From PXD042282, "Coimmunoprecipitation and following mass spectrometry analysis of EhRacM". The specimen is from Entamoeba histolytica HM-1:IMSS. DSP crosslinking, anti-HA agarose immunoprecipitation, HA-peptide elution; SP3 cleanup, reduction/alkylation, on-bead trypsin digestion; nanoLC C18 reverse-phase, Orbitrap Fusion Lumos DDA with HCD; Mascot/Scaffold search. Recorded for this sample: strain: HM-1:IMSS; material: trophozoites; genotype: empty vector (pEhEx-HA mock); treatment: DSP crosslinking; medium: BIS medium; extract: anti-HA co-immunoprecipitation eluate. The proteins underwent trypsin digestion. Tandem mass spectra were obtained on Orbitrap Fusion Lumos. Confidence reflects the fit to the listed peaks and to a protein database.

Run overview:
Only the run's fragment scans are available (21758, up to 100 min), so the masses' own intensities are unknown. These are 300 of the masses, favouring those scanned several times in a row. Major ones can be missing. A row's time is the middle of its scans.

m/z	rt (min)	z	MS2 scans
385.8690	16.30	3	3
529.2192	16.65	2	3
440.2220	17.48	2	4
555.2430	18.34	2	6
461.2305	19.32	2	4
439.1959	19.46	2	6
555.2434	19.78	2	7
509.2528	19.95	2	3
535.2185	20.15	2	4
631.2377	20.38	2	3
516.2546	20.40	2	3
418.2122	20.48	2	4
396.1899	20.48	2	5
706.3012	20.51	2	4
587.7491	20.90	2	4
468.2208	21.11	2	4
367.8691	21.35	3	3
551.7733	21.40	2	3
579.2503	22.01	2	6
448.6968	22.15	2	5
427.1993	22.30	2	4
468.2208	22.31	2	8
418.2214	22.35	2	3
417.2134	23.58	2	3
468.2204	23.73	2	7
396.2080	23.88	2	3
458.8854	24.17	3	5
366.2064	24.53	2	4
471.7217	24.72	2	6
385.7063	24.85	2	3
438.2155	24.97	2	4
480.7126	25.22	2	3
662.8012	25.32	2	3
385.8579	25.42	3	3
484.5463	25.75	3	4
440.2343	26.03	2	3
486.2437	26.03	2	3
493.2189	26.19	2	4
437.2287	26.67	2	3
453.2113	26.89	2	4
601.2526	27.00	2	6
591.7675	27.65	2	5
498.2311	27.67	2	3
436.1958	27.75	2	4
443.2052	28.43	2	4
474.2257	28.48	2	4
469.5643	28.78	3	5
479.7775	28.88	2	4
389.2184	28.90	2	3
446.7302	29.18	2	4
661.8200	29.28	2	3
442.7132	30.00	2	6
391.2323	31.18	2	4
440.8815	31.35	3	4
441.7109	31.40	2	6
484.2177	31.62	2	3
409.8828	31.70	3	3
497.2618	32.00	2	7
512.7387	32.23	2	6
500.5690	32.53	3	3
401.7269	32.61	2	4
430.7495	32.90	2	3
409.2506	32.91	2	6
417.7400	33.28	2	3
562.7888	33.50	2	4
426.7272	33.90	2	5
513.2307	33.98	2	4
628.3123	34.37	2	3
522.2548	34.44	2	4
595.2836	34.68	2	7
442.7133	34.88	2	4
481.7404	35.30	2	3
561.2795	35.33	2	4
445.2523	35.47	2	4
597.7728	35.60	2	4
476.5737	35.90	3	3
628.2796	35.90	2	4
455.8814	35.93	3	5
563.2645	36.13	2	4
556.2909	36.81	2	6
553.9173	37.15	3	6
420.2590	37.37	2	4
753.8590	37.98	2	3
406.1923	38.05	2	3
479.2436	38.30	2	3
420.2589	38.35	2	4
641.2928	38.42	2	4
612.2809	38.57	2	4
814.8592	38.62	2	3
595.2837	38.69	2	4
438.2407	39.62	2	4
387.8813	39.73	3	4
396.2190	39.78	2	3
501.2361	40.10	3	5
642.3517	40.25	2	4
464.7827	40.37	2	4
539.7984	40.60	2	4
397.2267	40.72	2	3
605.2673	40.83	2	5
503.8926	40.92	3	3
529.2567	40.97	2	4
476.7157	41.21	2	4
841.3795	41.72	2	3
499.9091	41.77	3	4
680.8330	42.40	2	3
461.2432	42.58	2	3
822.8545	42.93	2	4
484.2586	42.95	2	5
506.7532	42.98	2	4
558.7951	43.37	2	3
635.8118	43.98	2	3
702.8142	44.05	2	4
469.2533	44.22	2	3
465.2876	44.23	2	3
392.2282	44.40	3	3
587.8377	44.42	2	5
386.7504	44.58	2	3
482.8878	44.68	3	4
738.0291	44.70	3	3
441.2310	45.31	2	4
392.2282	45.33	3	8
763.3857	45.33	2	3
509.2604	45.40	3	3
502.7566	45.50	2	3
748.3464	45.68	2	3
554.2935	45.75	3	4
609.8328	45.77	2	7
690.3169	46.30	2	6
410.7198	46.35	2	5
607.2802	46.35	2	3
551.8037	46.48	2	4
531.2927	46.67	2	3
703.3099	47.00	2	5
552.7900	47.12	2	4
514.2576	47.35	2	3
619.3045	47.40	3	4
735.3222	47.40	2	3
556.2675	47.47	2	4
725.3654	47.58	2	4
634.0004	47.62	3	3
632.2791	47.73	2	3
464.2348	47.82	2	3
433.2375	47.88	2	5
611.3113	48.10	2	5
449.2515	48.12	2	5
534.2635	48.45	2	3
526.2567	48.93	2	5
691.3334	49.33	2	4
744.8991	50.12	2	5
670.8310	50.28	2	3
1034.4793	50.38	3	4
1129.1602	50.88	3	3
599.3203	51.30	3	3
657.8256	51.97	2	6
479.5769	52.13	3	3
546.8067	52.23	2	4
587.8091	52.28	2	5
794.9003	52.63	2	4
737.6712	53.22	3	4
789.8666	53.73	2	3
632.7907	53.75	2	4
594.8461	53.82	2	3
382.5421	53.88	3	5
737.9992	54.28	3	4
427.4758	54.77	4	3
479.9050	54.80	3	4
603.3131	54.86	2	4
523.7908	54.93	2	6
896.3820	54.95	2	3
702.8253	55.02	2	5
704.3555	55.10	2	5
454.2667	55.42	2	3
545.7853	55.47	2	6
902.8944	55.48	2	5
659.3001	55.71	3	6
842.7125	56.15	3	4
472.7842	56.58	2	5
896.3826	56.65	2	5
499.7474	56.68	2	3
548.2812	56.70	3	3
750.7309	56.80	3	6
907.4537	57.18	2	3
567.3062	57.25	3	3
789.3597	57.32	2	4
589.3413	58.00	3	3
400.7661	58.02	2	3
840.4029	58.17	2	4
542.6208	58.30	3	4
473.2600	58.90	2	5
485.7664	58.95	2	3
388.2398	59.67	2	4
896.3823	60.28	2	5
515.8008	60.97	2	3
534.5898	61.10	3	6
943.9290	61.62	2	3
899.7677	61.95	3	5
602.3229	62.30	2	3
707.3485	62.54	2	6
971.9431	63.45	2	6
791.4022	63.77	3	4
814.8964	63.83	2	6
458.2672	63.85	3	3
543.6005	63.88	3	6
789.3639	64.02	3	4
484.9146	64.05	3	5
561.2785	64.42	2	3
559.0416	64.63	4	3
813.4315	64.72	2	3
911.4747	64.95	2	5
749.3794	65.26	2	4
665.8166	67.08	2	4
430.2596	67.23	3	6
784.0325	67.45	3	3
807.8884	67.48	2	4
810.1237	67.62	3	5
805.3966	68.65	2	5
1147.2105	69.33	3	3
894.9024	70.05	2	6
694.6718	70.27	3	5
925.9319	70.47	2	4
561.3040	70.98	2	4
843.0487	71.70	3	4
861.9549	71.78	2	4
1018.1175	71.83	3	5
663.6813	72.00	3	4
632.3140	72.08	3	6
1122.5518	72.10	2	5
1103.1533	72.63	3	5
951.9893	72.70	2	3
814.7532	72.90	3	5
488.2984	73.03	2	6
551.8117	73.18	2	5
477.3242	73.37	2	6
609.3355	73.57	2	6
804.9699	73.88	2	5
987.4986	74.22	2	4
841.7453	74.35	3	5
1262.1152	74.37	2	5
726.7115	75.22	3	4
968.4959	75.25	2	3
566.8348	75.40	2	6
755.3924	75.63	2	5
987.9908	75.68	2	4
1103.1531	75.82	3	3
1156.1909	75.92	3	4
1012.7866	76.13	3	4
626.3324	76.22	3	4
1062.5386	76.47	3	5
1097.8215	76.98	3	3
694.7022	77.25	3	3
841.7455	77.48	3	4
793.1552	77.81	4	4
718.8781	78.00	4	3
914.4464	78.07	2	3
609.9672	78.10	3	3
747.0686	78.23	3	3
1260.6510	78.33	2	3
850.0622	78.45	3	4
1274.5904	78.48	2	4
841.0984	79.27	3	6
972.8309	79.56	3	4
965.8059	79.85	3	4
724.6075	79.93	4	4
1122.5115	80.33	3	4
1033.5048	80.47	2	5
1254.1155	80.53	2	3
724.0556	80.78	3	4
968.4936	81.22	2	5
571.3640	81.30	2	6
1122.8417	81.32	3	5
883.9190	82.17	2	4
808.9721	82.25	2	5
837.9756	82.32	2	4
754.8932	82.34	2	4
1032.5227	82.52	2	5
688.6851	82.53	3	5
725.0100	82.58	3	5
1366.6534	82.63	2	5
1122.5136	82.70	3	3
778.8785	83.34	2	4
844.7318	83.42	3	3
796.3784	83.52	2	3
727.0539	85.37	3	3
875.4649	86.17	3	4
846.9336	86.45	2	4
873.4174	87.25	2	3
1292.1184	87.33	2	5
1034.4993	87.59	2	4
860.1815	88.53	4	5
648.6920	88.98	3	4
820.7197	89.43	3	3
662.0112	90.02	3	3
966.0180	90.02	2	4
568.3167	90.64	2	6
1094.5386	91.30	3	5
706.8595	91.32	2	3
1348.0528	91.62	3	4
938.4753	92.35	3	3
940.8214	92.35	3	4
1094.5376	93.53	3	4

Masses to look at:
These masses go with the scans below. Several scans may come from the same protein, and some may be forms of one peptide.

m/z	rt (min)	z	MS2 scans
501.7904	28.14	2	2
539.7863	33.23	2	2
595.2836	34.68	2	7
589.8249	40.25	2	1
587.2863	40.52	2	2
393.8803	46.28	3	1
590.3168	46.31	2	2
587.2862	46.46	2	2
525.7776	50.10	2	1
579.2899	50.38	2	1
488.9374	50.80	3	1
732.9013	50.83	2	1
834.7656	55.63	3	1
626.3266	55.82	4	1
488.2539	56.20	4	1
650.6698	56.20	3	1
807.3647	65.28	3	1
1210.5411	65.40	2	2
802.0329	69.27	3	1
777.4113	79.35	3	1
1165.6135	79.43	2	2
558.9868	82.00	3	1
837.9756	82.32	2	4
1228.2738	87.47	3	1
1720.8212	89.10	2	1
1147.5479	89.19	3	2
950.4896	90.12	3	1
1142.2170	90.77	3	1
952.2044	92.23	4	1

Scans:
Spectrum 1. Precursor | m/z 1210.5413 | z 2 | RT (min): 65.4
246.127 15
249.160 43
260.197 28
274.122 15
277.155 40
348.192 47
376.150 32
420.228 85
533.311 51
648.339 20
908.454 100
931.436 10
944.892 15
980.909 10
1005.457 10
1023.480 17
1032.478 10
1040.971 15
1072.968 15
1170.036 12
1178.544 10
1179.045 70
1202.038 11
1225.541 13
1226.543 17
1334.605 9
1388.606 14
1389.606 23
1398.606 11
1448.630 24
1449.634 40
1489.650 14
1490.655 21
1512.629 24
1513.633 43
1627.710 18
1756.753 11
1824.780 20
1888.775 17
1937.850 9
Matches:
- YIALGM[Oxidation]EHTYSDDPYDIC[Carbamidomethyl]LK [99%]
Peak labels: int IC[Carbamidomethyl]-CO at 246.127; a2 at 249.160; y2 at 260.197; int IC[Carbamidomethyl] at 274.122; b2 at 277.155; b3 at 348.192; int DPY at 376.150; y3 at 420.228; y4 at 533.311; y5 at 648.339; y7 at 908.454; b8 at 931.436; y8 at 1023.480; b9 at 1032.478; parent-CH4SO++ at 1178.544; parent-NH3++ at 1202.038; y10 at 1225.541; y10 isotope at 1226.543; y11 at 1388.606; y11 isotope at 1389.606; b13-CH4SO at 1448.630; b13-CH4SO isotope at 1449.634; y12 at 1489.650; y12 isotope at 1490.655; b13 at 1512.629; b13 isotope at 1513.633

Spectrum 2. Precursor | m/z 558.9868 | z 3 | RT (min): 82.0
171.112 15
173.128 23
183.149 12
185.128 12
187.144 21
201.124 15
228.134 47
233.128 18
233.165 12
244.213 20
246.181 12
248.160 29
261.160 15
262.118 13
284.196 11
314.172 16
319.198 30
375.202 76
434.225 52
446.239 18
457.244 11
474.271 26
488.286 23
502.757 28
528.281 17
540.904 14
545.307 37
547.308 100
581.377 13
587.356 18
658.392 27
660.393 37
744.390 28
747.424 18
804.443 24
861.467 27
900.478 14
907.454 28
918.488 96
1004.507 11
Matches:
- INFLVAVGGGSIIDATK [99%]
Peak labels: int VA at 171.112; int SI-CO at 173.128; int SI at 201.124; b2 at 228.134; int FL-CO at 233.165; y2 at 248.160; int FL at 261.160; int NF at 262.118; int LVA at 284.196; y3 at 319.198; b3 at 375.202; y4 at 434.225; int NFLV at 474.271; b4 at 488.286; y5 at 547.308; b5 at 587.356; b6 at 658.392; y6 at 660.393; y7 at 747.424; y8 at 804.443; y9 at 861.467; y10-H2O at 900.478; y10 at 918.488

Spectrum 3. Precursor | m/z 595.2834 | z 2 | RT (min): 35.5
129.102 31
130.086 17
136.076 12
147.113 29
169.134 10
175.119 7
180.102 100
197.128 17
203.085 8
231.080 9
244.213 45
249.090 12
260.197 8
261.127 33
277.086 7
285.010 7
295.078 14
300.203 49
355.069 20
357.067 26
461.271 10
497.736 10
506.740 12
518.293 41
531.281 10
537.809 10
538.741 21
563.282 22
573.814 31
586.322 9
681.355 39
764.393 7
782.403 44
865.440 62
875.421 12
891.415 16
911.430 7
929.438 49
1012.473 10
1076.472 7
Matches:
- IM[Oxidation]M[Oxidation]TYGGGSIK [99%]
Peak labels: y1-H2O at 129.102; y1-NH3 at 130.086; Y immonium at 136.076; y1 at 147.113; b2-CH4SO at 197.128; y2 at 260.197; b2 at 261.127; y5 at 461.271; y10-CH4SO++ at 506.740; y6 at 518.293; y10++ at 538.741; parent-CH4SO++ at 563.282; y7 at 681.355; y8-H2O at 764.393; y8 at 782.403; y9-CH4SO at 865.440; y9-H2O at 911.430; y9 at 929.438; y10-CH4SO at 1012.473; y10 at 1076.472

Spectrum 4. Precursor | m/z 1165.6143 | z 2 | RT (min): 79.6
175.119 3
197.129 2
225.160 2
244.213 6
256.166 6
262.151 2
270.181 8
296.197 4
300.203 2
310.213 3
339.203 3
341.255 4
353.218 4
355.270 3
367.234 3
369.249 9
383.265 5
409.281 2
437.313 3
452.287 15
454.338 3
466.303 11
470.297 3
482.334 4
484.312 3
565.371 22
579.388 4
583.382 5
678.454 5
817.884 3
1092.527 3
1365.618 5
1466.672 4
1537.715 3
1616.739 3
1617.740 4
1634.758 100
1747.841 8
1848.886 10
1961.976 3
Matches:
- IGVVLTIPATGSETNC[Carbamidomethyl]WGVISR [99%]
Peak labels: y1 at 175.119; int GVV at 256.166; y2 at 262.151; b3 at 270.181; a4 at 341.255; b4 at 369.249; a5 at 454.338; b5 at 482.334; b6-H2O at 565.371; b6 at 583.382; b7-H2O at 678.454; y15++ at 817.884; y9 at 1092.527; y12 at 1365.618; y13 at 1466.672; y14 at 1537.715; y15-H2O at 1616.739; y15-NH3 at 1617.740; y15 at 1634.758; y16 at 1747.841; y17 at 1848.886; y18 at 1961.976

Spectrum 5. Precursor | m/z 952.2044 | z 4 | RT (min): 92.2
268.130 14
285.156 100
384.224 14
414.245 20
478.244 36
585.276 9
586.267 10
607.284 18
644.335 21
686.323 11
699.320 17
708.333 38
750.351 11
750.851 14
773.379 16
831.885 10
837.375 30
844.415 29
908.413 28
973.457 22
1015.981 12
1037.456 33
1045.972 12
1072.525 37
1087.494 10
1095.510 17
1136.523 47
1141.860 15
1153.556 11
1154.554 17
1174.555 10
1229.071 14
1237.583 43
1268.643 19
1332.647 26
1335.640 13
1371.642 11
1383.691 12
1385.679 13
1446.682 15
Matches:
- NGLVDSFVHC[Carbamidomethyl]IEQYIGNYHLNPVVEAETEGVM[Oxidation]R [90%]
Peak labels: b3-NH3 at 268.130; b3 at 285.156; b4 at 384.224; y4-CH4SO at 414.245; y4 at 478.244; y5 at 607.284; y6-CH4SO at 644.335; b12++ at 686.323; y6 at 708.333; b13++ at 750.351; b13++ isotope at 750.851; y7-CH4SO at 773.379; b14++ at 831.885; y7 at 837.375; y8-CH4SO at 844.415; y8 at 908.413; y9-CH4SO at 973.457; y18++ at 1015.981; y9 at 1037.456; y19++ at 1072.525; y10 at 1136.523; y30+++ at 1174.555; b21-NH3++ at 1229.071; b21++ at 1237.583; y12-CH4SO at 1268.643; y12 at 1332.647; b23++ at 1335.640; b12 at 1371.642; y13 at 1446.682

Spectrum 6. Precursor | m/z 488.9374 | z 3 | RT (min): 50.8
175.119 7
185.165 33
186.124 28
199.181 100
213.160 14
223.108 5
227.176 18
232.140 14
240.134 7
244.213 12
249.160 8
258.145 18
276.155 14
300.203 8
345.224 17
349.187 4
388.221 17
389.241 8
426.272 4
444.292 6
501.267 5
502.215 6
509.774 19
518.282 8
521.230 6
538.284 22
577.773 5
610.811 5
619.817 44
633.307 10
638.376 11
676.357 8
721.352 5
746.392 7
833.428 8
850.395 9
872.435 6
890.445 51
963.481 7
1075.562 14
Matches:
- LIYGKGSLDEIEK [99%]
Peak labels: int GK at 186.124; a2 at 199.181; b2 at 227.176; y2-H2O at 258.145; y2 at 276.155; int YGK at 349.187; y3 at 389.241; y9++ at 509.774; y4 at 518.282; y10++ at 538.284; y11-H2O++ at 610.811; y11++ at 619.817; y5 at 633.307; y12++ at 676.357; y6 at 746.392; y7 at 833.428; y8-H2O at 872.435; y8 at 890.445; y10 at 1075.562

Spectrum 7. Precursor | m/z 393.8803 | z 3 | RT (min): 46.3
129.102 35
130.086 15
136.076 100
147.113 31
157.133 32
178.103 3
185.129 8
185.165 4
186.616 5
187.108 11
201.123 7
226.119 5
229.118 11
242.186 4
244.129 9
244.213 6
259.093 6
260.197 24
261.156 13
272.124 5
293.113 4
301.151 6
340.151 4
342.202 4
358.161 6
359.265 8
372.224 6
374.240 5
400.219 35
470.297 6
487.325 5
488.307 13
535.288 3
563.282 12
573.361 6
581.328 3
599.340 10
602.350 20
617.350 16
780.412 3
Matches:
- KN[Deamidated]GVYEEVLK [98%]
Peak labels: y1-H2O at 129.102; y1-NH3 at 130.086; Y immonium at 136.076; y1 at 147.113; int EV-CO at 201.123; b2-H2O at 226.119; int EV at 229.118; y2-H2O at 242.186; b2 at 244.129; int EE at 259.093; y2 at 260.197; int N[Deamidated]GV at 272.124; int YE at 293.113; b3 at 301.151; int EEV-H2O at 340.151; int EVL at 342.202; int EEV at 358.161; y3 at 359.265; a4 at 372.224; b4 at 400.219; y4-H2O at 470.297; y4 at 488.307; a5 at 535.288; b5 at 563.282; y5-H2O at 599.340; y5 at 617.350; y6 at 780.412

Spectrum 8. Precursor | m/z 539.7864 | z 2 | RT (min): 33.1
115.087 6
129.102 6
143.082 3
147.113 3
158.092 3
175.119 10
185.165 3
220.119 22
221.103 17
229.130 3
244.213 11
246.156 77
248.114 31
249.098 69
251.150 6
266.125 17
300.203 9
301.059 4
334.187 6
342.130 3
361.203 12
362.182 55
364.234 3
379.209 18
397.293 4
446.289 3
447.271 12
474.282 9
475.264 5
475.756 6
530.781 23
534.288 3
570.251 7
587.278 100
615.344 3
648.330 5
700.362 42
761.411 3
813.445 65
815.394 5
Matches:
- QHLIPEDAR [99%]
Peak labels: y1-NH3 at 158.092; y1 at 175.119; y2-NH3 at 229.130; y2 at 246.156; b2-H2O at 248.114; b2-NH3 at 249.098; int HL at 251.150; b2 at 266.125; int PED at 342.130; b3-H2O at 361.203; b3-NH3 at 362.182; int HLI at 364.234; b3 at 379.209; b4-H2O at 474.282; b4-NH3 at 475.264; y8++ at 475.756; parent-H2O++ at 530.781; y5-NH3 at 570.251; y5 at 587.278; y6 at 700.362; y7 at 813.445

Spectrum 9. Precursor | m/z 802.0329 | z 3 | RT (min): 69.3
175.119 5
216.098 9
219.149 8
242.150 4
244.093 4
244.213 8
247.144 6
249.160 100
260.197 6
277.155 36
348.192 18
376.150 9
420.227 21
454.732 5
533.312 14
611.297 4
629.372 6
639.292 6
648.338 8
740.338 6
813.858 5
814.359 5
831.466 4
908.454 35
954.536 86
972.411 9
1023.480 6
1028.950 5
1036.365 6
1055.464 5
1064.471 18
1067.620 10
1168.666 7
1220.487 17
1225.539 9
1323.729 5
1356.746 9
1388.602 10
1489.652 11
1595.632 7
Compared with scan 1, this peptide measures about 15.99 Da lighter. The peaks in common include scan 1's y3, y4, y5, y7, y8, y10, y11 and y12.
Matches:
- YIALGMEHTYSDDPYDIC[Carbamidomethyl]LK [99%]
Peak labels: int ALG at 242.150; a2 at 249.160; y2 at 260.197; b2 at 277.155; b3 at 348.192; int DPY at 376.150; y3 at 420.227; y7++ at 454.732; y4 at 533.312; y5 at 648.338; y13++ at 813.858; y13++ isotope at 814.359; y7 at 908.454; y16++ at 972.411; y8 at 1023.480; y17++ at 1028.950; y18-H2O++ at 1055.464; y18++ at 1064.471; y10 at 1225.539; y11 at 1388.602; y12 at 1489.652
Probable second peptide in the scan: VFSTTLPVEGGNLIR, charge 2, m/z 801.95; its peaks: y1 at 175.119; b2 at 247.144; y6 at 629.372; y9 at 954.536; y10 at 1067.620; y11 at 1168.666; y13 at 1356.746

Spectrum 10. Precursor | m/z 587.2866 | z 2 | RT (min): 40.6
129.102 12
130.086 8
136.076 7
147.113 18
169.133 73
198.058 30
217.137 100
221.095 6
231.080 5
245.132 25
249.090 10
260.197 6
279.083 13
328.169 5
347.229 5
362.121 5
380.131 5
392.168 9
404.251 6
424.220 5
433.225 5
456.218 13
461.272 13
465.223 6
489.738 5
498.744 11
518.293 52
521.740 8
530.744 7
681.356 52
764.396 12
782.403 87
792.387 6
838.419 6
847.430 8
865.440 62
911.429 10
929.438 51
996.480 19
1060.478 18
Against scan 3, this peptide measures about 15.99 Da lighter. Recurring here: scan 3's y1, y2, y5, y6, y7, y8 and y9. Moved by the same mass, divided by the ion's charge: scan 3's b2 to 245.132, y10 to 1060.478, y10++ to 530.744.
Matches:
- IMM[Oxidation]TYGGGSIK [99%]
Peak labels: y1-H2O at 129.102; y1-NH3 at 130.086; Y immonium at 136.076; y1 at 147.113; a2 at 217.137; int M[Oxidation]T-CO at 221.095; int M[Oxidation]T-H2O at 231.080; b2 at 245.132; int M[Oxidation]T at 249.090; y2 at 260.197; int MM[Oxidation] at 279.083; b3-CH4SO at 328.169; y3 at 347.229; int MM[Oxidation]T-H2O at 362.121; int MM[Oxidation]T at 380.131; b3 at 392.168; y4 at 404.251; y9-CH4SO++ at 433.225; y9-H2O++ at 456.218; y5 at 461.272; y9++ at 465.223; y10-CH4SO++ at 498.744; y6 at 518.293; y10-H2O++ at 521.740; y10++ at 530.744; y7 at 681.356; y8-H2O at 764.396; y8 at 782.403; y9-CH4SO at 865.440; y9-H2O at 911.429; y9 at 929.438; y10-CH4SO at 996.480; y10 at 1060.478

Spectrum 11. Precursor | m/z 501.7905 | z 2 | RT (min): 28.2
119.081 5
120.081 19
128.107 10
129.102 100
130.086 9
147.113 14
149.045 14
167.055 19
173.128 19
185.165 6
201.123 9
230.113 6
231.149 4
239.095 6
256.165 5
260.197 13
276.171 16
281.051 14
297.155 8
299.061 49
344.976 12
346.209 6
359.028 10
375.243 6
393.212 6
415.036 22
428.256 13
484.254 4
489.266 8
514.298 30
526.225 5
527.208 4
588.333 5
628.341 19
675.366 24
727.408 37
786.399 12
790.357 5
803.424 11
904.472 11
Matches:
- FKVNPAQAK [99%]
Peak labels: F immonium at 120.081; y1-H2O at 129.102; y1-NH3 at 130.086; y1 at 147.113; y2-NH3 at 201.123; b2 at 276.171; int PAQ at 297.155; y3 at 346.209; b3 at 375.243; y8++ at 428.256; y5 at 514.298; y6 at 628.341; y7 at 727.408

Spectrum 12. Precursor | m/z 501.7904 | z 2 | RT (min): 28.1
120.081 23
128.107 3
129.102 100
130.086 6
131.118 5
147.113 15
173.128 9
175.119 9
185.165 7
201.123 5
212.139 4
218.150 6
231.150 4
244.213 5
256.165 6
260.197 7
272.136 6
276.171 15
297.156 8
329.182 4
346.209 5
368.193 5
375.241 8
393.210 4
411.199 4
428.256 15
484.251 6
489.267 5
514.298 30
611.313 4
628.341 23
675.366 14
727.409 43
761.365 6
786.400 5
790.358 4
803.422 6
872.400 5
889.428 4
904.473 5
Same precursor as scan 11 and at about the same time. Shared peaks include scan 11's b2, b3, y1, y3, y5, y6, y7 and y8++.
Matches:
- FKVNPAQAK [99%]
Peak labels: F immonium at 120.081; y1-H2O at 129.102; y1-NH3 at 130.086; y1 at 147.113; y2-NH3 at 201.123; y2 at 218.150; b2 at 276.171; int PAQ at 297.156; y3-NH3 at 329.182; y3 at 346.209; int PAQA at 368.193; b3 at 375.241; int NPAQ at 411.199; y8++ at 428.256; y5 at 514.298; y6-NH3 at 611.313; y6 at 628.341; y7 at 727.409

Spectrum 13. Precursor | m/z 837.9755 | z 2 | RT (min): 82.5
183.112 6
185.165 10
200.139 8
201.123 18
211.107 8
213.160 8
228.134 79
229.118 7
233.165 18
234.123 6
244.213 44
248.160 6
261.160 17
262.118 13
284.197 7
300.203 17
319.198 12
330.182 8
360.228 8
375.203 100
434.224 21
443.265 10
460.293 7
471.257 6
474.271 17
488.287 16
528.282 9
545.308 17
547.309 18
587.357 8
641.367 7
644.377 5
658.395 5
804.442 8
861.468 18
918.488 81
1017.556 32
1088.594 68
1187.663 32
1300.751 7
Same neutral mass as scan 2, in a different charge state and at about the same time. Shared peaks include scan 2's b6, y2, y3, y4, y5, y8, y9 and y10.
Matches:
- INFLVAVGGGSIIDATK [99%]
Peak labels: int SI-H2O at 183.112; int LV-CO at 185.165; a2 at 200.139; int SI at 201.123; b2-NH3 at 211.107; int LV at 213.160; b2 at 228.134; int ID at 229.118; int FL-CO at 233.165; int NF-CO at 234.123; y2 at 248.160; int FL at 261.160; int NF at 262.118; int LVA at 284.197; y3 at 319.198; int FLV at 360.228; b3 at 375.203; y4 at 434.224; a4 at 460.293; b4-NH3 at 471.257; int NFLV at 474.271; b4 at 488.287; y5 at 547.309; b5 at 587.357; b6-NH3 at 641.367; b6 at 658.395; y8 at 804.442; y9 at 861.468; y10 at 918.488; y11 at 1017.556; y12 at 1088.594; y13 at 1187.663; y14 at 1300.751

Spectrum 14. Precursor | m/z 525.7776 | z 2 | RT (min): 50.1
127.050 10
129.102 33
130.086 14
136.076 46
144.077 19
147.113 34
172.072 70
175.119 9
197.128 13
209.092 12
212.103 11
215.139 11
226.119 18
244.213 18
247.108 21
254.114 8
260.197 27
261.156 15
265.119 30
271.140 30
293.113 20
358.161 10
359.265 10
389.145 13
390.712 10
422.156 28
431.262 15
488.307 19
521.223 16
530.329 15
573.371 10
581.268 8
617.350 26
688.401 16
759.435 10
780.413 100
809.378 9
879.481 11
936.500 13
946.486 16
Against scan 7, this peptide measures about 129.08 Da lighter. The peaks in common include that scan's y1, y2, y3, y4, y5 and y6. Shifted by that mass: that scan's b3 to 172.072 (b2 here), b4 to 271.140 (b3 here).
Matches:
- NGVYEEVLK [99%]
Peak labels: y1-H2O at 129.102; y1-NH3 at 130.086; Y immonium at 136.076; a2 at 144.077; y1 at 147.113; b2 at 172.072; b3-NH3 at 254.114; y2 at 260.197; int YE-CO at 265.119; b3 at 271.140; int YE at 293.113; int EEV at 358.161; y3 at 359.265; y6++ at 390.712; int YEE at 422.156; y4 at 488.307; int VYEE at 521.223; y5 at 617.350; y6 at 780.413; y7 at 879.481; y8 at 936.500

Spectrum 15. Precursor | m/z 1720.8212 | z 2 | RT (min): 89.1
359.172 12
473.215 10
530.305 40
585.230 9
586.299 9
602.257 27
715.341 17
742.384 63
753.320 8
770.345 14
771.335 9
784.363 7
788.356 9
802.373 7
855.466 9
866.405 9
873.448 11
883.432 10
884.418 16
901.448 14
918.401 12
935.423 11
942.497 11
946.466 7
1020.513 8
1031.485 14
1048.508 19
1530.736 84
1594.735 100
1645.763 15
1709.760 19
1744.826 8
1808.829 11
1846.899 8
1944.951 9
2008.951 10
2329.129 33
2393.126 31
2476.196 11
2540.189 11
Matches:
- LPFNNESVFPTWSIVDPC[Carbamidomethyl]FTM[Oxidation]SLPDNQIR [90%]
Peak labels: int PFN at 359.172; int PFNN at 473.215; y4 at 530.305; b5 at 586.299; int PFNNE at 602.257; b6 at 715.341; y6 at 742.384; b7-H2O at 784.363; b7 at 802.373; y7 at 855.466; a8 at 873.448; b8-H2O at 883.432; b8-NH3 at 884.418; b8 at 901.448; y8 at 942.497; a9 at 1020.513; b9-NH3 at 1031.485; b9 at 1048.508; y13-CH4SO at 1530.736; y13 at 1594.735; y14-CH4SO at 1645.763; y14 at 1709.760; y15-CH4SO at 1744.826; y15 at 1808.829; b16 at 1846.899; y17-CH4SO at 1944.951; y17 at 2008.951; y20-CH4SO at 2329.129; y20 at 2393.126; y21-CH4SO at 2476.196; y21 at 2540.189

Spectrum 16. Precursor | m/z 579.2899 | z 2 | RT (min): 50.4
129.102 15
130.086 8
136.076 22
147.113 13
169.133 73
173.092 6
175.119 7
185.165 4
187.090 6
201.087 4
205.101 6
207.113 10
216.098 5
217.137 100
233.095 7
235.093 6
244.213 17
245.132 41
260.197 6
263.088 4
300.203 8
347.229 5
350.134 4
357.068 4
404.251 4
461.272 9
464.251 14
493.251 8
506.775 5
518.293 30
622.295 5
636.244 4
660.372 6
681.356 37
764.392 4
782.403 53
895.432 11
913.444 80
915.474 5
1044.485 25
Compared with scan 10, this peptide measures about 15.99 Da lighter. Shared peaks include scan 10's y1, y2, y3, y4, y5, y6, y7 and y8. Moved by the same mass: scan 10's y9 to 913.444, y10 to 1044.485.
Matches:
- IMMTYGGGSIK [99%]
Peak labels: y1-H2O at 129.102; y1-NH3 at 130.086; Y immonium at 136.076; y1 at 147.113; int MT-CO at 205.101; a2 at 217.137; int MT at 233.095; int MM-CO at 235.093; b2 at 245.132; y2 at 260.197; int MM at 263.088; y3 at 347.229; y4 at 404.251; y5 at 461.272; y6 at 518.293; y7 at 681.356; y8-H2O at 764.392; y8 at 782.403; y9-H2O at 895.432; y9 at 913.444; y10 at 1044.485

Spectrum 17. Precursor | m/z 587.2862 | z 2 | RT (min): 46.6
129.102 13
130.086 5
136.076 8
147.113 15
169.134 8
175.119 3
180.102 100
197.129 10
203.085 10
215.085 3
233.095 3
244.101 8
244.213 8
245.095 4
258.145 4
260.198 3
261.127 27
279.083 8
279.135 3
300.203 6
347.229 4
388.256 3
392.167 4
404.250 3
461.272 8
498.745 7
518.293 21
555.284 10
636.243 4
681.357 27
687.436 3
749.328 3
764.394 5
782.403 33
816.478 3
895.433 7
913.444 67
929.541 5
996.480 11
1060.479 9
Same precursor as scan 10, but 6 min later. A modification may sit on another residue here, which would move the fragments between the two sites. Recurring here: scan 10's y2, y3, y4, y5, y6, y7, y8 and y10.
Matches:
- IM[Oxidation]MTYGGGSIK [99%]
Peak labels: y1-H2O at 129.102; y1-NH3 at 130.086; Y immonium at 136.076; y1 at 147.113; b2-CH4SO at 197.129; int MT-H2O at 215.085; int MT at 233.095; int GSI at 258.145; y2 at 260.198; b2 at 261.127; int M[Oxidation]M at 279.083; y3 at 347.229; b3 at 392.167; y4 at 404.250; y5 at 461.272; y6 at 518.293; parent-CH4SO++ at 555.284; y7 at 681.357; y8-H2O at 764.394; y8 at 782.403; y9-H2O at 895.433; y9 at 913.444; y10-CH4SO at 996.480; y10 at 1060.479

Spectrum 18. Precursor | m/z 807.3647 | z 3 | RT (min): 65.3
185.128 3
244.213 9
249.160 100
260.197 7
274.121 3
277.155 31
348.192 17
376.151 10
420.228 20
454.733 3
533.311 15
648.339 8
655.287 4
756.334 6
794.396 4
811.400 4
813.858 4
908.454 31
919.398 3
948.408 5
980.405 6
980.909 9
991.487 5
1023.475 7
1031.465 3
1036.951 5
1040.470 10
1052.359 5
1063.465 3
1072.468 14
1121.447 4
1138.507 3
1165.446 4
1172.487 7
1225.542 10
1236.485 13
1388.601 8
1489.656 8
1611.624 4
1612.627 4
The same neutral mass as scan 1, in a different charge state and at about the same time. The peaks in common include scan 1's y3, y4, y5, y7, y8, y10, y11 and y12.
Matches:
- YIALGM[Oxidation]EHTYSDDPYDIC[Carbamidomethyl]LK [99%]
Peak labels: int IA at 185.128; a2 at 249.160; y2 at 260.197; int IC[Carbamidomethyl] at 274.121; b2 at 277.155; b3 at 348.192; int DPY at 376.151; y3 at 420.228; y7++ at 454.733; y4 at 533.311; y5 at 648.339; y6 at 811.400; y13++ at 813.858; y7 at 908.454; y16-CH4SO++ at 948.408; y16++ at 980.405; y16++ isotope at 980.909; y8 at 1023.475; y17++ at 1036.951; y18-CH4SO++ at 1040.470; y18-H2O++ at 1063.465; y18++ at 1072.468; y9 at 1138.507; y10 at 1225.542; y11 at 1388.601; y12 at 1489.656

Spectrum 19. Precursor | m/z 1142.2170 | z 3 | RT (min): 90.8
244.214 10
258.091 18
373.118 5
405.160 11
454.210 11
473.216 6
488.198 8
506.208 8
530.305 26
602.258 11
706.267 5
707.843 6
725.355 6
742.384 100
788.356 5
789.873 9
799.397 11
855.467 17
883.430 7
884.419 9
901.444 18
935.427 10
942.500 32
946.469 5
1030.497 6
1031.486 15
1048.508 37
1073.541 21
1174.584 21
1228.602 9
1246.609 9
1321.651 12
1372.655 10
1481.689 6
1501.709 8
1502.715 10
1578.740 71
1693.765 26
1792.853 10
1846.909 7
Compared with scan 15, the neutral mass is about 16.00 Da lighter. The peaks in common include scan 15's b8, b9, b16, y4, y6, y7 and y8. Moved by the same mass: that scan's y13 to 1578.740, y14 to 1693.765.
Matches:
- LPFNNESVFPTWSIVDPC[Carbamidomethyl]FTMSLPDNQIR [99%]
Peak labels: int PC[Carbamidomethyl] at 258.091; int DPC[Carbamidomethyl] at 373.118; int PC[Carbamidomethyl]F at 405.160; int PFNN at 473.216; int PC[Carbamidomethyl]FT at 506.208; y4 at 530.305; int PFNNE at 602.258; y6-NH3 at 725.355; y6 at 742.384; y13++ at 789.873; y7 at 855.467; b8-H2O at 883.430; b8-NH3 at 884.419; b8 at 901.444; y8 at 942.500; b9-H2O at 1030.497; b9-NH3 at 1031.486; b9 at 1048.508; y9 at 1073.541; y10 at 1174.584; b11-H2O at 1228.602; b11 at 1246.609; y11 at 1321.651; y12 at 1481.689; b13-H2O at 1501.709; b13-H2O isotope at 1502.715; y13 at 1578.740; y14 at 1693.765; b16 at 1846.909

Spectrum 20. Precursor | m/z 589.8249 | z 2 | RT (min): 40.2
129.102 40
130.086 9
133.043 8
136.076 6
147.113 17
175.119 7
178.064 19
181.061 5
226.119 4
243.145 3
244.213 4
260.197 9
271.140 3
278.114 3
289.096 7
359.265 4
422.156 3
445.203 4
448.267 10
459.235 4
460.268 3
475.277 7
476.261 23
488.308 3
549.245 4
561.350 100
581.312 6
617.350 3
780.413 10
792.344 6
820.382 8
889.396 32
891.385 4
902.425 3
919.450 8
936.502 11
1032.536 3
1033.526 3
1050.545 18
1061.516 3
Against scan 7, this peptide measures about 0.98 Da lighter. Recurring here: scan 7's y1, y2, y3, y4, y5 and y6. Shifted by that mass: that scan's b2 to 243.145.
Matches:
- KNGVYEEVLK [99%]
Peak labels: y1-H2O at 129.102; y1-NH3 at 130.086; Y immonium at 136.076; y1 at 147.113; b2-NH3 at 226.119; b2 at 243.145; y2 at 260.197; int NGV at 271.140; y3 at 359.265; int YEE at 422.156; y4 at 488.308; parent-NH3++ at 581.312; y5 at 617.350; y6 at 780.413; b7 at 820.382; b8-NH3 at 902.425; b8 at 919.450; y8 at 936.502; b9 at 1032.536; y9-NH3 at 1033.526; y9 at 1050.545

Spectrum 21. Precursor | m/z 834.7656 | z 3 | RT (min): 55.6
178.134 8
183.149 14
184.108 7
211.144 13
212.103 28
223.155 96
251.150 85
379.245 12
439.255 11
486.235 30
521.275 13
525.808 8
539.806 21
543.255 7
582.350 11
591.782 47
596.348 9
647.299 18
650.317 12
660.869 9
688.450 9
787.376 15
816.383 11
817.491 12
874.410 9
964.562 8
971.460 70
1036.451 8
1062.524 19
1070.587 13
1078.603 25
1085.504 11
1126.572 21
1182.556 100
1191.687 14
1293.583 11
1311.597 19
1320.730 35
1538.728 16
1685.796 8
Matches:
- HIKPIVEFGGIEPNPSHETC[Carbamidomethyl]IK [99%]
Peak labels: int PI-CO at 183.149; int PN-CO at 184.108; int PI at 211.144; int PN at 212.103; a2 at 223.155; b2 at 251.150; b3 at 379.245; int PIVE at 439.255; y8++ at 486.235; y4 at 521.275; b10++ at 539.806; y9++ at 543.255; y10++ at 591.782; b11++ at 596.348; y11-H2O++ at 647.299; y5 at 650.317; b12++ at 660.869; b6 at 688.450; y6 at 787.376; b7 at 817.491; y7 at 874.410; b8 at 964.562; y8 at 971.460; y19++ at 1062.524; b10 at 1078.603; y9 at 1085.504; y20++ at 1126.572; y10 at 1182.556; b11 at 1191.687; y11-H2O at 1293.583; y11 at 1311.597; b12 at 1320.730; y14 at 1538.728; y15 at 1685.796

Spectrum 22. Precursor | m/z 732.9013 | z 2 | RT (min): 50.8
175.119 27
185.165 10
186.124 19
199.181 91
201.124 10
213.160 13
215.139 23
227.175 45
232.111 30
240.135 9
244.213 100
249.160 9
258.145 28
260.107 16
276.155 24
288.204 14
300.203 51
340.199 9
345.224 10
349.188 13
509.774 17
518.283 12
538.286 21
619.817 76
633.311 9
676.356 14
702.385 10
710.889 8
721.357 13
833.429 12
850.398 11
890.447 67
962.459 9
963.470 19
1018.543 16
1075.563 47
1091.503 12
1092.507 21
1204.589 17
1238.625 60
Same neutral mass as scan 6, at another charge and at about the same time. The peaks in common include that scan's y5, y7, y8, y9++, y10, y10++, y11++ and y12++.
Matches:
- LIYGKGSLDEIEK [99%]
Peak labels: int GK at 186.124; a2 at 199.181; int SL at 201.124; b2 at 227.175; y2-H2O at 258.145; y2 at 276.155; int YGK at 349.188; y9++ at 509.774; y4 at 518.283; y10++ at 538.286; y11++ at 619.817; y5 at 633.311; y12++ at 676.356; b7-NH3 at 702.385; y7 at 833.429; y8 at 890.447; y9 at 1018.543; y10 at 1075.563; y11 at 1238.625

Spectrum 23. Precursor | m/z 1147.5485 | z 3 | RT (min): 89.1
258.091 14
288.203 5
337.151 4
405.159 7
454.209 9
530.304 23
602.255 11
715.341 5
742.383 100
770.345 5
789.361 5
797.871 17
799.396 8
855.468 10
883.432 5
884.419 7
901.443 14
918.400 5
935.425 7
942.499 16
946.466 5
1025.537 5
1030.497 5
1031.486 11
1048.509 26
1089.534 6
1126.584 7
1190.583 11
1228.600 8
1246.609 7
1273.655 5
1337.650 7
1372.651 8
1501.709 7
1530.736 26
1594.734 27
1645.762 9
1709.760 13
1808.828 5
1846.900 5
The same neutral mass as scan 15, at another charge and at about the same time. Shared peaks include scan 15's b16, y4, y6, y7, y8, y13, y14 and y15.
Matches:
- LPFNNESVFPTWSIVDPC[Carbamidomethyl]FTM[Oxidation]SLPDNQIR [99%]
Peak labels: int PC[Carbamidomethyl] at 258.091; y2 at 288.203; int PC[Carbamidomethyl]F at 405.159; y4 at 530.304; int PFNNE at 602.255; b6 at 715.341; y6 at 742.383; y13-NH3++ at 789.361; y13++ at 797.871; y7 at 855.468; b8-H2O at 883.432; b8-NH3 at 884.419; b8 at 901.443; y8 at 942.499; y9-CH4SO at 1025.537; b9-H2O at 1030.497; b9-NH3 at 1031.486; b9 at 1048.509; y9 at 1089.534; y10-CH4SO at 1126.584; y10 at 1190.583; b11-H2O at 1228.600; b11 at 1246.609; y11-CH4SO at 1273.655; y11 at 1337.650; b13-H2O at 1501.709; y13-CH4SO at 1530.736; y13 at 1594.734; y14-CH4SO at 1645.762; y14 at 1709.760; y15 at 1808.828; b16 at 1846.900

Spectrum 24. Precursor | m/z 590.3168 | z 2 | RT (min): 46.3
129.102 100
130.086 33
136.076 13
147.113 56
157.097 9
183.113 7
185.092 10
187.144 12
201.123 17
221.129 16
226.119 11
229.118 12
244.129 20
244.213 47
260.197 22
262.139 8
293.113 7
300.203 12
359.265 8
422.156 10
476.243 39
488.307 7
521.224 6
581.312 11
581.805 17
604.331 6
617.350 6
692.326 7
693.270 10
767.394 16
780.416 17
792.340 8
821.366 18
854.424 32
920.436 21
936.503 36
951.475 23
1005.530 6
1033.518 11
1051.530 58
The same neutral mass as scan 7, at another charge and at about the same time. The peaks in common include scan 7's b2, y1, y2, y3, y4, y5 and y6.
Matches:
- KN[Deamidated]GVYEEVLK [99%]
Peak labels: y1-H2O at 129.102; y1-NH3 at 130.086; Y immonium at 136.076; y1 at 147.113; int GV at 157.097; int EV-CO at 201.123; b2-H2O at 226.119; int EV at 229.118; b2 at 244.129; y2 at 260.197; int YE at 293.113; y3 at 359.265; int YEE at 422.156; y4 at 488.307; int VYEE at 521.224; parent-H2O++ at 581.312; parent-NH3++ at 581.805; y5 at 617.350; b6 at 692.326; y6 at 780.416; b7 at 821.366; b8 at 920.436; y8 at 936.503; a9 at 1005.530; b9 at 1033.518; y9 at 1051.530

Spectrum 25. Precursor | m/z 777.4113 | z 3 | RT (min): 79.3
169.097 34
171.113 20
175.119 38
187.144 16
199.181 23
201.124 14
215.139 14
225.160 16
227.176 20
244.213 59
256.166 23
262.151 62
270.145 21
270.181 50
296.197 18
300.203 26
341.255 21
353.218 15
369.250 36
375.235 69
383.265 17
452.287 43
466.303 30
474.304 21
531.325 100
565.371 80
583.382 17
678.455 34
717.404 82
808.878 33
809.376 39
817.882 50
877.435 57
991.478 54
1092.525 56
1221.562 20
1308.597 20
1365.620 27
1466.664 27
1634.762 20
The same neutral mass as scan 4, in a different charge state and at about the same time. Shared peaks include scan 4's b6, y1, y2, y9, y12, y13, y15 and y15++.
Matches:
- IGVVLTIPATGSETNC[Carbamidomethyl]WGVISR [99%]
Peak labels: int PA at 169.097; b2 at 171.113; y1 at 175.119; int LT-CO at 187.144; int IS at 201.124; int LT at 215.139; int GVV at 256.166; y2 at 262.151; int PAT at 270.145; b3 at 270.181; a4 at 341.255; b4 at 369.250; y3 at 375.235; y4 at 474.304; y5 at 531.325; b6-H2O at 565.371; b6 at 583.382; b7-H2O at 678.455; y6 at 717.404; y15-H2O++ at 808.878; y15-NH3++ at 809.376; y15++ at 817.882; y7 at 877.435; y8 at 991.478; y9 at 1092.525; y10 at 1221.562; y11 at 1308.597; y12 at 1365.620; y13 at 1466.664; y15 at 1634.762

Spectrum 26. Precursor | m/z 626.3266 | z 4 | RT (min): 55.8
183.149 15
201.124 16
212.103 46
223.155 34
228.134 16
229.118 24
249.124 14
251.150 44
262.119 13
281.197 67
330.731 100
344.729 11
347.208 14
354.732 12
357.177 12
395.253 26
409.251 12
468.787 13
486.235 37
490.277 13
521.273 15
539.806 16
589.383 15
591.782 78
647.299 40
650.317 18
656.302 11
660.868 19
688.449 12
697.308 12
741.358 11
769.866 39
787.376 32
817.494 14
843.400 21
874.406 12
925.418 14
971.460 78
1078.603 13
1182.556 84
Same neutral mass as scan 21, at another charge and at about the same time. Shared peaks include that scan's y4, y5, y6, y7, y8, y8++, y10 and y10++.
Matches:
- HIKPIVEFGGIEPNPSHETC[Carbamidomethyl]IK [99%]
Peak labels: int VE-CO at 201.124; int PN at 212.103; a2 at 223.155; int GGI at 228.134; int VE at 229.118; b2 at 251.150; int FGG at 262.119; b6++ at 344.729; int GGIE at 357.177; b7++ at 409.251; y8++ at 486.235; y4 at 521.273; b10++ at 539.806; b5 at 589.383; y10++ at 591.782; y11-H2O++ at 647.299; y5 at 650.317; y11++ at 656.302; b12++ at 660.868; b6 at 688.449; y13++ at 741.358; y14++ at 769.866; y6 at 787.376; b7 at 817.494; y15++ at 843.400; y7 at 874.406; y8 at 971.460; b10 at 1078.603; y10 at 1182.556

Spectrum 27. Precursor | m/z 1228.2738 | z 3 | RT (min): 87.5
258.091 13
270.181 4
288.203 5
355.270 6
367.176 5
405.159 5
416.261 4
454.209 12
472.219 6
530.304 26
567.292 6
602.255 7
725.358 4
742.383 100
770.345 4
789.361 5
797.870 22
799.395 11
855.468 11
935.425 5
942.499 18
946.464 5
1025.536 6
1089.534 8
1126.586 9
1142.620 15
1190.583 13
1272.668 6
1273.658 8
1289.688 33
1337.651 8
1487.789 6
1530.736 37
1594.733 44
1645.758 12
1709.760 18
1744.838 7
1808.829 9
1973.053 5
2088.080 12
Matches:
- LKLPFNNESVFPTWSIVDPC[Carbamidomethyl]FTM[Oxidation]SLPDNQIR via the M+1 peak [99%]
Peak labels: int PC[Carbamidomethyl] at 258.091; y2 at 288.203; b3 at 355.270; int PC[Carbamidomethyl]F at 405.159; y3 at 416.261; int PTWS at 472.219; y4 at 530.304; int PFNNE at 602.255; y6-NH3 at 725.358; y6 at 742.383; y13-NH3++ at 789.361; y13++ at 797.870; y7 at 855.468; y8 at 942.499; b9-H2O at 1025.536; y9 at 1089.534; y10-CH4SO at 1126.586; b10 at 1142.620; y10 at 1190.583; b11-NH3 at 1272.668; y11-CH4SO at 1273.658; b11 at 1289.688; y11 at 1337.651; b13 at 1487.789; y13-CH4SO at 1530.736; y13 at 1594.733; y14-CH4SO at 1645.758; y14 at 1709.760; y15-CH4SO at 1744.838; y15 at 1808.829; b17 at 1973.053; b18 at 2088.080

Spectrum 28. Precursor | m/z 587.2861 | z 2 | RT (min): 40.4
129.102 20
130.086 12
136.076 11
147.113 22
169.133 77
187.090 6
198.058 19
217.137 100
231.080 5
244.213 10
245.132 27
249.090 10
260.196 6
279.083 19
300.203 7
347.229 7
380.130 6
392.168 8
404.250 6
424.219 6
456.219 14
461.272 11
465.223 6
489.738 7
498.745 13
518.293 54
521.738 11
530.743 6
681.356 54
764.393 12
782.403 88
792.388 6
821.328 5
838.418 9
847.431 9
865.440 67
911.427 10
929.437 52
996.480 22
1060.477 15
Same precursor as scan 17, but 6 min earlier. A modification may sit on another residue here, which would move the fragments between the two sites. The peaks in common include that scan's y2, y3, y4, y5, y6, y7, y8 and y10.
Matches:
- IMM[Oxidation]TYGGGSIK [99%]
Peak labels: y1-H2O at 129.102; y1-NH3 at 130.086; Y immonium at 136.076; y1 at 147.113; a2 at 217.137; int M[Oxidation]T-H2O at 231.080; b2 at 245.132; int M[Oxidation]T at 249.090; y2 at 260.196; int MM[Oxidation] at 279.083; y3 at 347.229; int MM[Oxidation]T at 380.130; b3 at 392.168; y4 at 404.250; y9-H2O++ at 456.219; y5 at 461.272; y9++ at 465.223; y10-CH4SO++ at 498.745; y6 at 518.293; y10-H2O++ at 521.738; y10++ at 530.743; y7 at 681.356; y8-H2O at 764.393; y8 at 782.403; y9-CH4SO at 865.440; y9-H2O at 911.427; y9 at 929.437; y10-CH4SO at 996.480; y10 at 1060.477

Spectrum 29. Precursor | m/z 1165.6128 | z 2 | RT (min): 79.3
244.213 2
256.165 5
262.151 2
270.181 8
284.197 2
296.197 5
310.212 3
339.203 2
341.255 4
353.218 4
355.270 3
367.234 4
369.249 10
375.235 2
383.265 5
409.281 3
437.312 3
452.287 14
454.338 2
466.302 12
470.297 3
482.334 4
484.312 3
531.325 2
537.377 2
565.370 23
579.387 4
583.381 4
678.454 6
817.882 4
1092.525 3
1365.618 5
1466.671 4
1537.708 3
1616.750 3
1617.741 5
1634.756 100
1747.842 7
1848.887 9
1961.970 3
Same neutral mass as scan 25, in a different charge state and at about the same time. Recurring here: that scan's y2, y3, y5, y9, y12, y13, y15 and y15++.
Matches:
- IGVVLTIPATGSETNC[Carbamidomethyl]WGVISR [99%]
Peak labels: int GVV at 256.165; y2 at 262.151; b3 at 270.181; a4 at 341.255; b4 at 369.249; y3 at 375.235; a5 at 454.338; b5 at 482.334; y5 at 531.325; b6-H2O at 565.370; b6 at 583.381; b7-H2O at 678.454; y15++ at 817.882; y9 at 1092.525; y12 at 1365.618; y13 at 1466.671; y14 at 1537.708; y15-H2O at 1616.750; y15-NH3 at 1617.741; y15 at 1634.756; y16 at 1747.842; y17 at 1848.887; y18 at 1961.970

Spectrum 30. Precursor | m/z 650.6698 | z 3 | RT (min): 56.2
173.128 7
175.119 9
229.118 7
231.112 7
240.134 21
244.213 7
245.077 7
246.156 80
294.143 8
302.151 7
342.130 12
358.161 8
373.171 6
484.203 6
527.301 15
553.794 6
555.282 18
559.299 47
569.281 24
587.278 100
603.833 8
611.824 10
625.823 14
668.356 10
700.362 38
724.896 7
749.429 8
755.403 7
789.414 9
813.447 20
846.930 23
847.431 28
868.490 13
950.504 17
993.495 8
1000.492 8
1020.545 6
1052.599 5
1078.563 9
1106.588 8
Against scan 8, the neutral mass is about 871.43 Da heavier. Shared peaks include that scan's y1, y2, y5, y6 and y7.
Matches:
- GSLDEIEKQHLIPEDAR [99%]
Peak labels: y1 at 175.119; int LD at 229.118; b3-H2O at 240.134; int DE at 245.077; y2 at 246.156; y5++ at 294.143; int PED at 342.130; int LDE at 358.161; b4 at 373.171; b5-H2O at 484.203; b10++ at 569.281; y5 at 587.278; y10++ at 603.833; b11++ at 625.823; y11++ at 668.356; y6 at 700.362; y12++ at 724.896; y13++ at 789.414; y7 at 813.447; y14++ at 846.930; y14++ isotope at 847.431; y8 at 950.504; b9 at 1000.492; y9 at 1078.563

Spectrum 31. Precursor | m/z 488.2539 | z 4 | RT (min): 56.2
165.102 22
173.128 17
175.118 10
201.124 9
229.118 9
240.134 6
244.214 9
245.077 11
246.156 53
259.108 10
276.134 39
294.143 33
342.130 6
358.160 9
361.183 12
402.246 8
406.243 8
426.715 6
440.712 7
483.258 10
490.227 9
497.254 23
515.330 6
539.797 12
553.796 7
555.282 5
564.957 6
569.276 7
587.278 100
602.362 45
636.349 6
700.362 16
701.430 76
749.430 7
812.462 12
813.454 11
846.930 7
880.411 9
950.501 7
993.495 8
The same neutral mass as scan 30, at another charge and at about the same time. Shared peaks include scan 30's y1, y2, y5, y5++, y6, y7, y8 and y14++.
Matches:
- GSLDEIEKQHLIPEDAR [99%]
Peak labels: int SL-CO at 173.128; y1 at 175.118; int SL at 201.124; int LD at 229.118; b3-H2O at 240.134; int DE at 245.077; y2 at 246.156; y5++ at 294.143; int PED at 342.130; int LDE at 358.160; y3 at 361.183; y4 at 490.227; y14+++ at 564.957; b10++ at 569.276; y5 at 587.278; y6 at 700.362; y7 at 813.454; y14++ at 846.930; y8 at 950.501
Probable second peptide in the scan: FQVSIINR, charge 2, m/z 488.78; its peaks: b2 at 276.134; y3 at 402.246; y4 at 515.330; y5 at 602.362; y6 at 701.430

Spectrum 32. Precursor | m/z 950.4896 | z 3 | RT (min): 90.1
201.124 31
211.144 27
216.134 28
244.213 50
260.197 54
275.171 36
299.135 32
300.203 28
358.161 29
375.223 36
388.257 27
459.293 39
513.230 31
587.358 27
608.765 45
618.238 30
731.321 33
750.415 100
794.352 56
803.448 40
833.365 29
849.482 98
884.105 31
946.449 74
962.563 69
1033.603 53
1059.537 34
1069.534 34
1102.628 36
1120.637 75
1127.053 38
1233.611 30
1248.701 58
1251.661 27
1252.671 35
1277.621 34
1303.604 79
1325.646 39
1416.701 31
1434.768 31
Matches:
- SKPEDFEIIEDIGQGASAIVYQAIQK [99%]
Peak labels: b2 at 216.134; y2 at 275.171; int IED at 358.161; y3 at 388.257; y4 at 459.293; int PEDFE at 618.238; int PEDFEI at 731.321; y6 at 750.415; b7 at 833.365; y7 at 849.482; b8 at 946.449; y8 at 962.563; y9 at 1033.603; b9 at 1059.537; y10-H2O at 1102.628; y10 at 1120.637; y12 at 1248.701; b11 at 1303.604; b12 at 1416.701

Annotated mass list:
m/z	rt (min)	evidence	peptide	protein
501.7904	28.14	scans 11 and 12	FKVNPAQAK	ADH3
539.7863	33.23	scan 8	QHLIPEDAR	ADH3
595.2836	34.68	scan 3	IM[Oxidation]M[Oxidation]TYGGGSIK	ADH3
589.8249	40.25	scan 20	KNGVYEEVLK	ADH3
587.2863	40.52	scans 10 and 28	IMM[Oxidation]TYGGGSIK	ADH3
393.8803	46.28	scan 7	KN[Deamidated]GVYEEVLK	ADH3
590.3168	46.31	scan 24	KN[Deamidated]GVYEEVLK	ADH3
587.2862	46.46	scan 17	IM[Oxidation]MTYGGGSIK	ADH3
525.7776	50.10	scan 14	NGVYEEVLK	ADH3
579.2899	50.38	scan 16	IMMTYGGGSIK	ADH3
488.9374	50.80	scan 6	LIYGKGSLDEIEK	ADH3
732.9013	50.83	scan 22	LIYGKGSLDEIEK	ADH3
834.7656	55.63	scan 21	HIKPIVEFGGIEPNPSHETC[Carbamidomethyl]IK	ADH3
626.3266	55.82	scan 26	HIKPIVEFGGIEPNPSHETC[Carbamidomethyl]IK	ADH3
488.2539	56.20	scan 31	GSLDEIEKQHLIPEDAR	ADH3
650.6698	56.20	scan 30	GSLDEIEKQHLIPEDAR	ADH3
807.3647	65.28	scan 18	YIALGM[Oxidation]EHTYSDDPYDIC[Carbamidomethyl]LK	ADH3
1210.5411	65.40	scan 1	YIALGM[Oxidation]EHTYSDDPYDIC[Carbamidomethyl]LK	ADH3
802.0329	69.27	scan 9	YIALGMEHTYSDDPYDIC[Carbamidomethyl]LK	ADH3
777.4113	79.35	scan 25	IGVVLTIPATGSETNC[Carbamidomethyl]WGVISR	ADH3
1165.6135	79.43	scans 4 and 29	IGVVLTIPATGSETNC[Carbamidomethyl]WGVISR	ADH3
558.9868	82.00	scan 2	INFLVAVGGGSIIDATK	ADH3
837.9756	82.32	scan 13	INFLVAVGGGSIIDATK	ADH3
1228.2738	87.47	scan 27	LKLPFNNESVFPTWSIVDPC[Carbamidomethyl]FTM[Oxidation]SLPDNQIR via the M+1 peak	ADH3
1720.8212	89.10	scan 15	LPFNNESVFPTWSIVDPC[Carbamidomethyl]FTM[Oxidation]SLPDNQIR	ADH3
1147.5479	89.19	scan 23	LPFNNESVFPTWSIVDPC[Carbamidomethyl]FTM[Oxidation]SLPDNQIR	ADH3
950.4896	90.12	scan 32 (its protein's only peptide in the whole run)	SKPEDFEIIEDIGQGASAIVYQAIQK	Protein kinase domain containing protein (C4M640) (rests on one peptide)
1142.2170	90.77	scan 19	LPFNNESVFPTWSIVDPC[Carbamidomethyl]FTMSLPDNQIR	ADH3
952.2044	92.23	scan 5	NGLVDSFVHC[Carbamidomethyl]IEQYIGNYHLNPVVEAETEGVM[Oxidation]R	ADH3

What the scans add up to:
- Scans 1, 2, 3, 4, 5, 6, 7, 8, 9, 10, 11, 12, 13, 14, 15, 16, 17, 18, 19, 20, 21, 22, 23, 24, 25, 26, 27, 28, 29, 30 and 31: 14 peptides of NADP-dependent alcohol dehydrogenase 3 (ADH3, Q24857). These scans cover residues 14-78, 88-124, 128-158 and 163-226 of its 384 residues.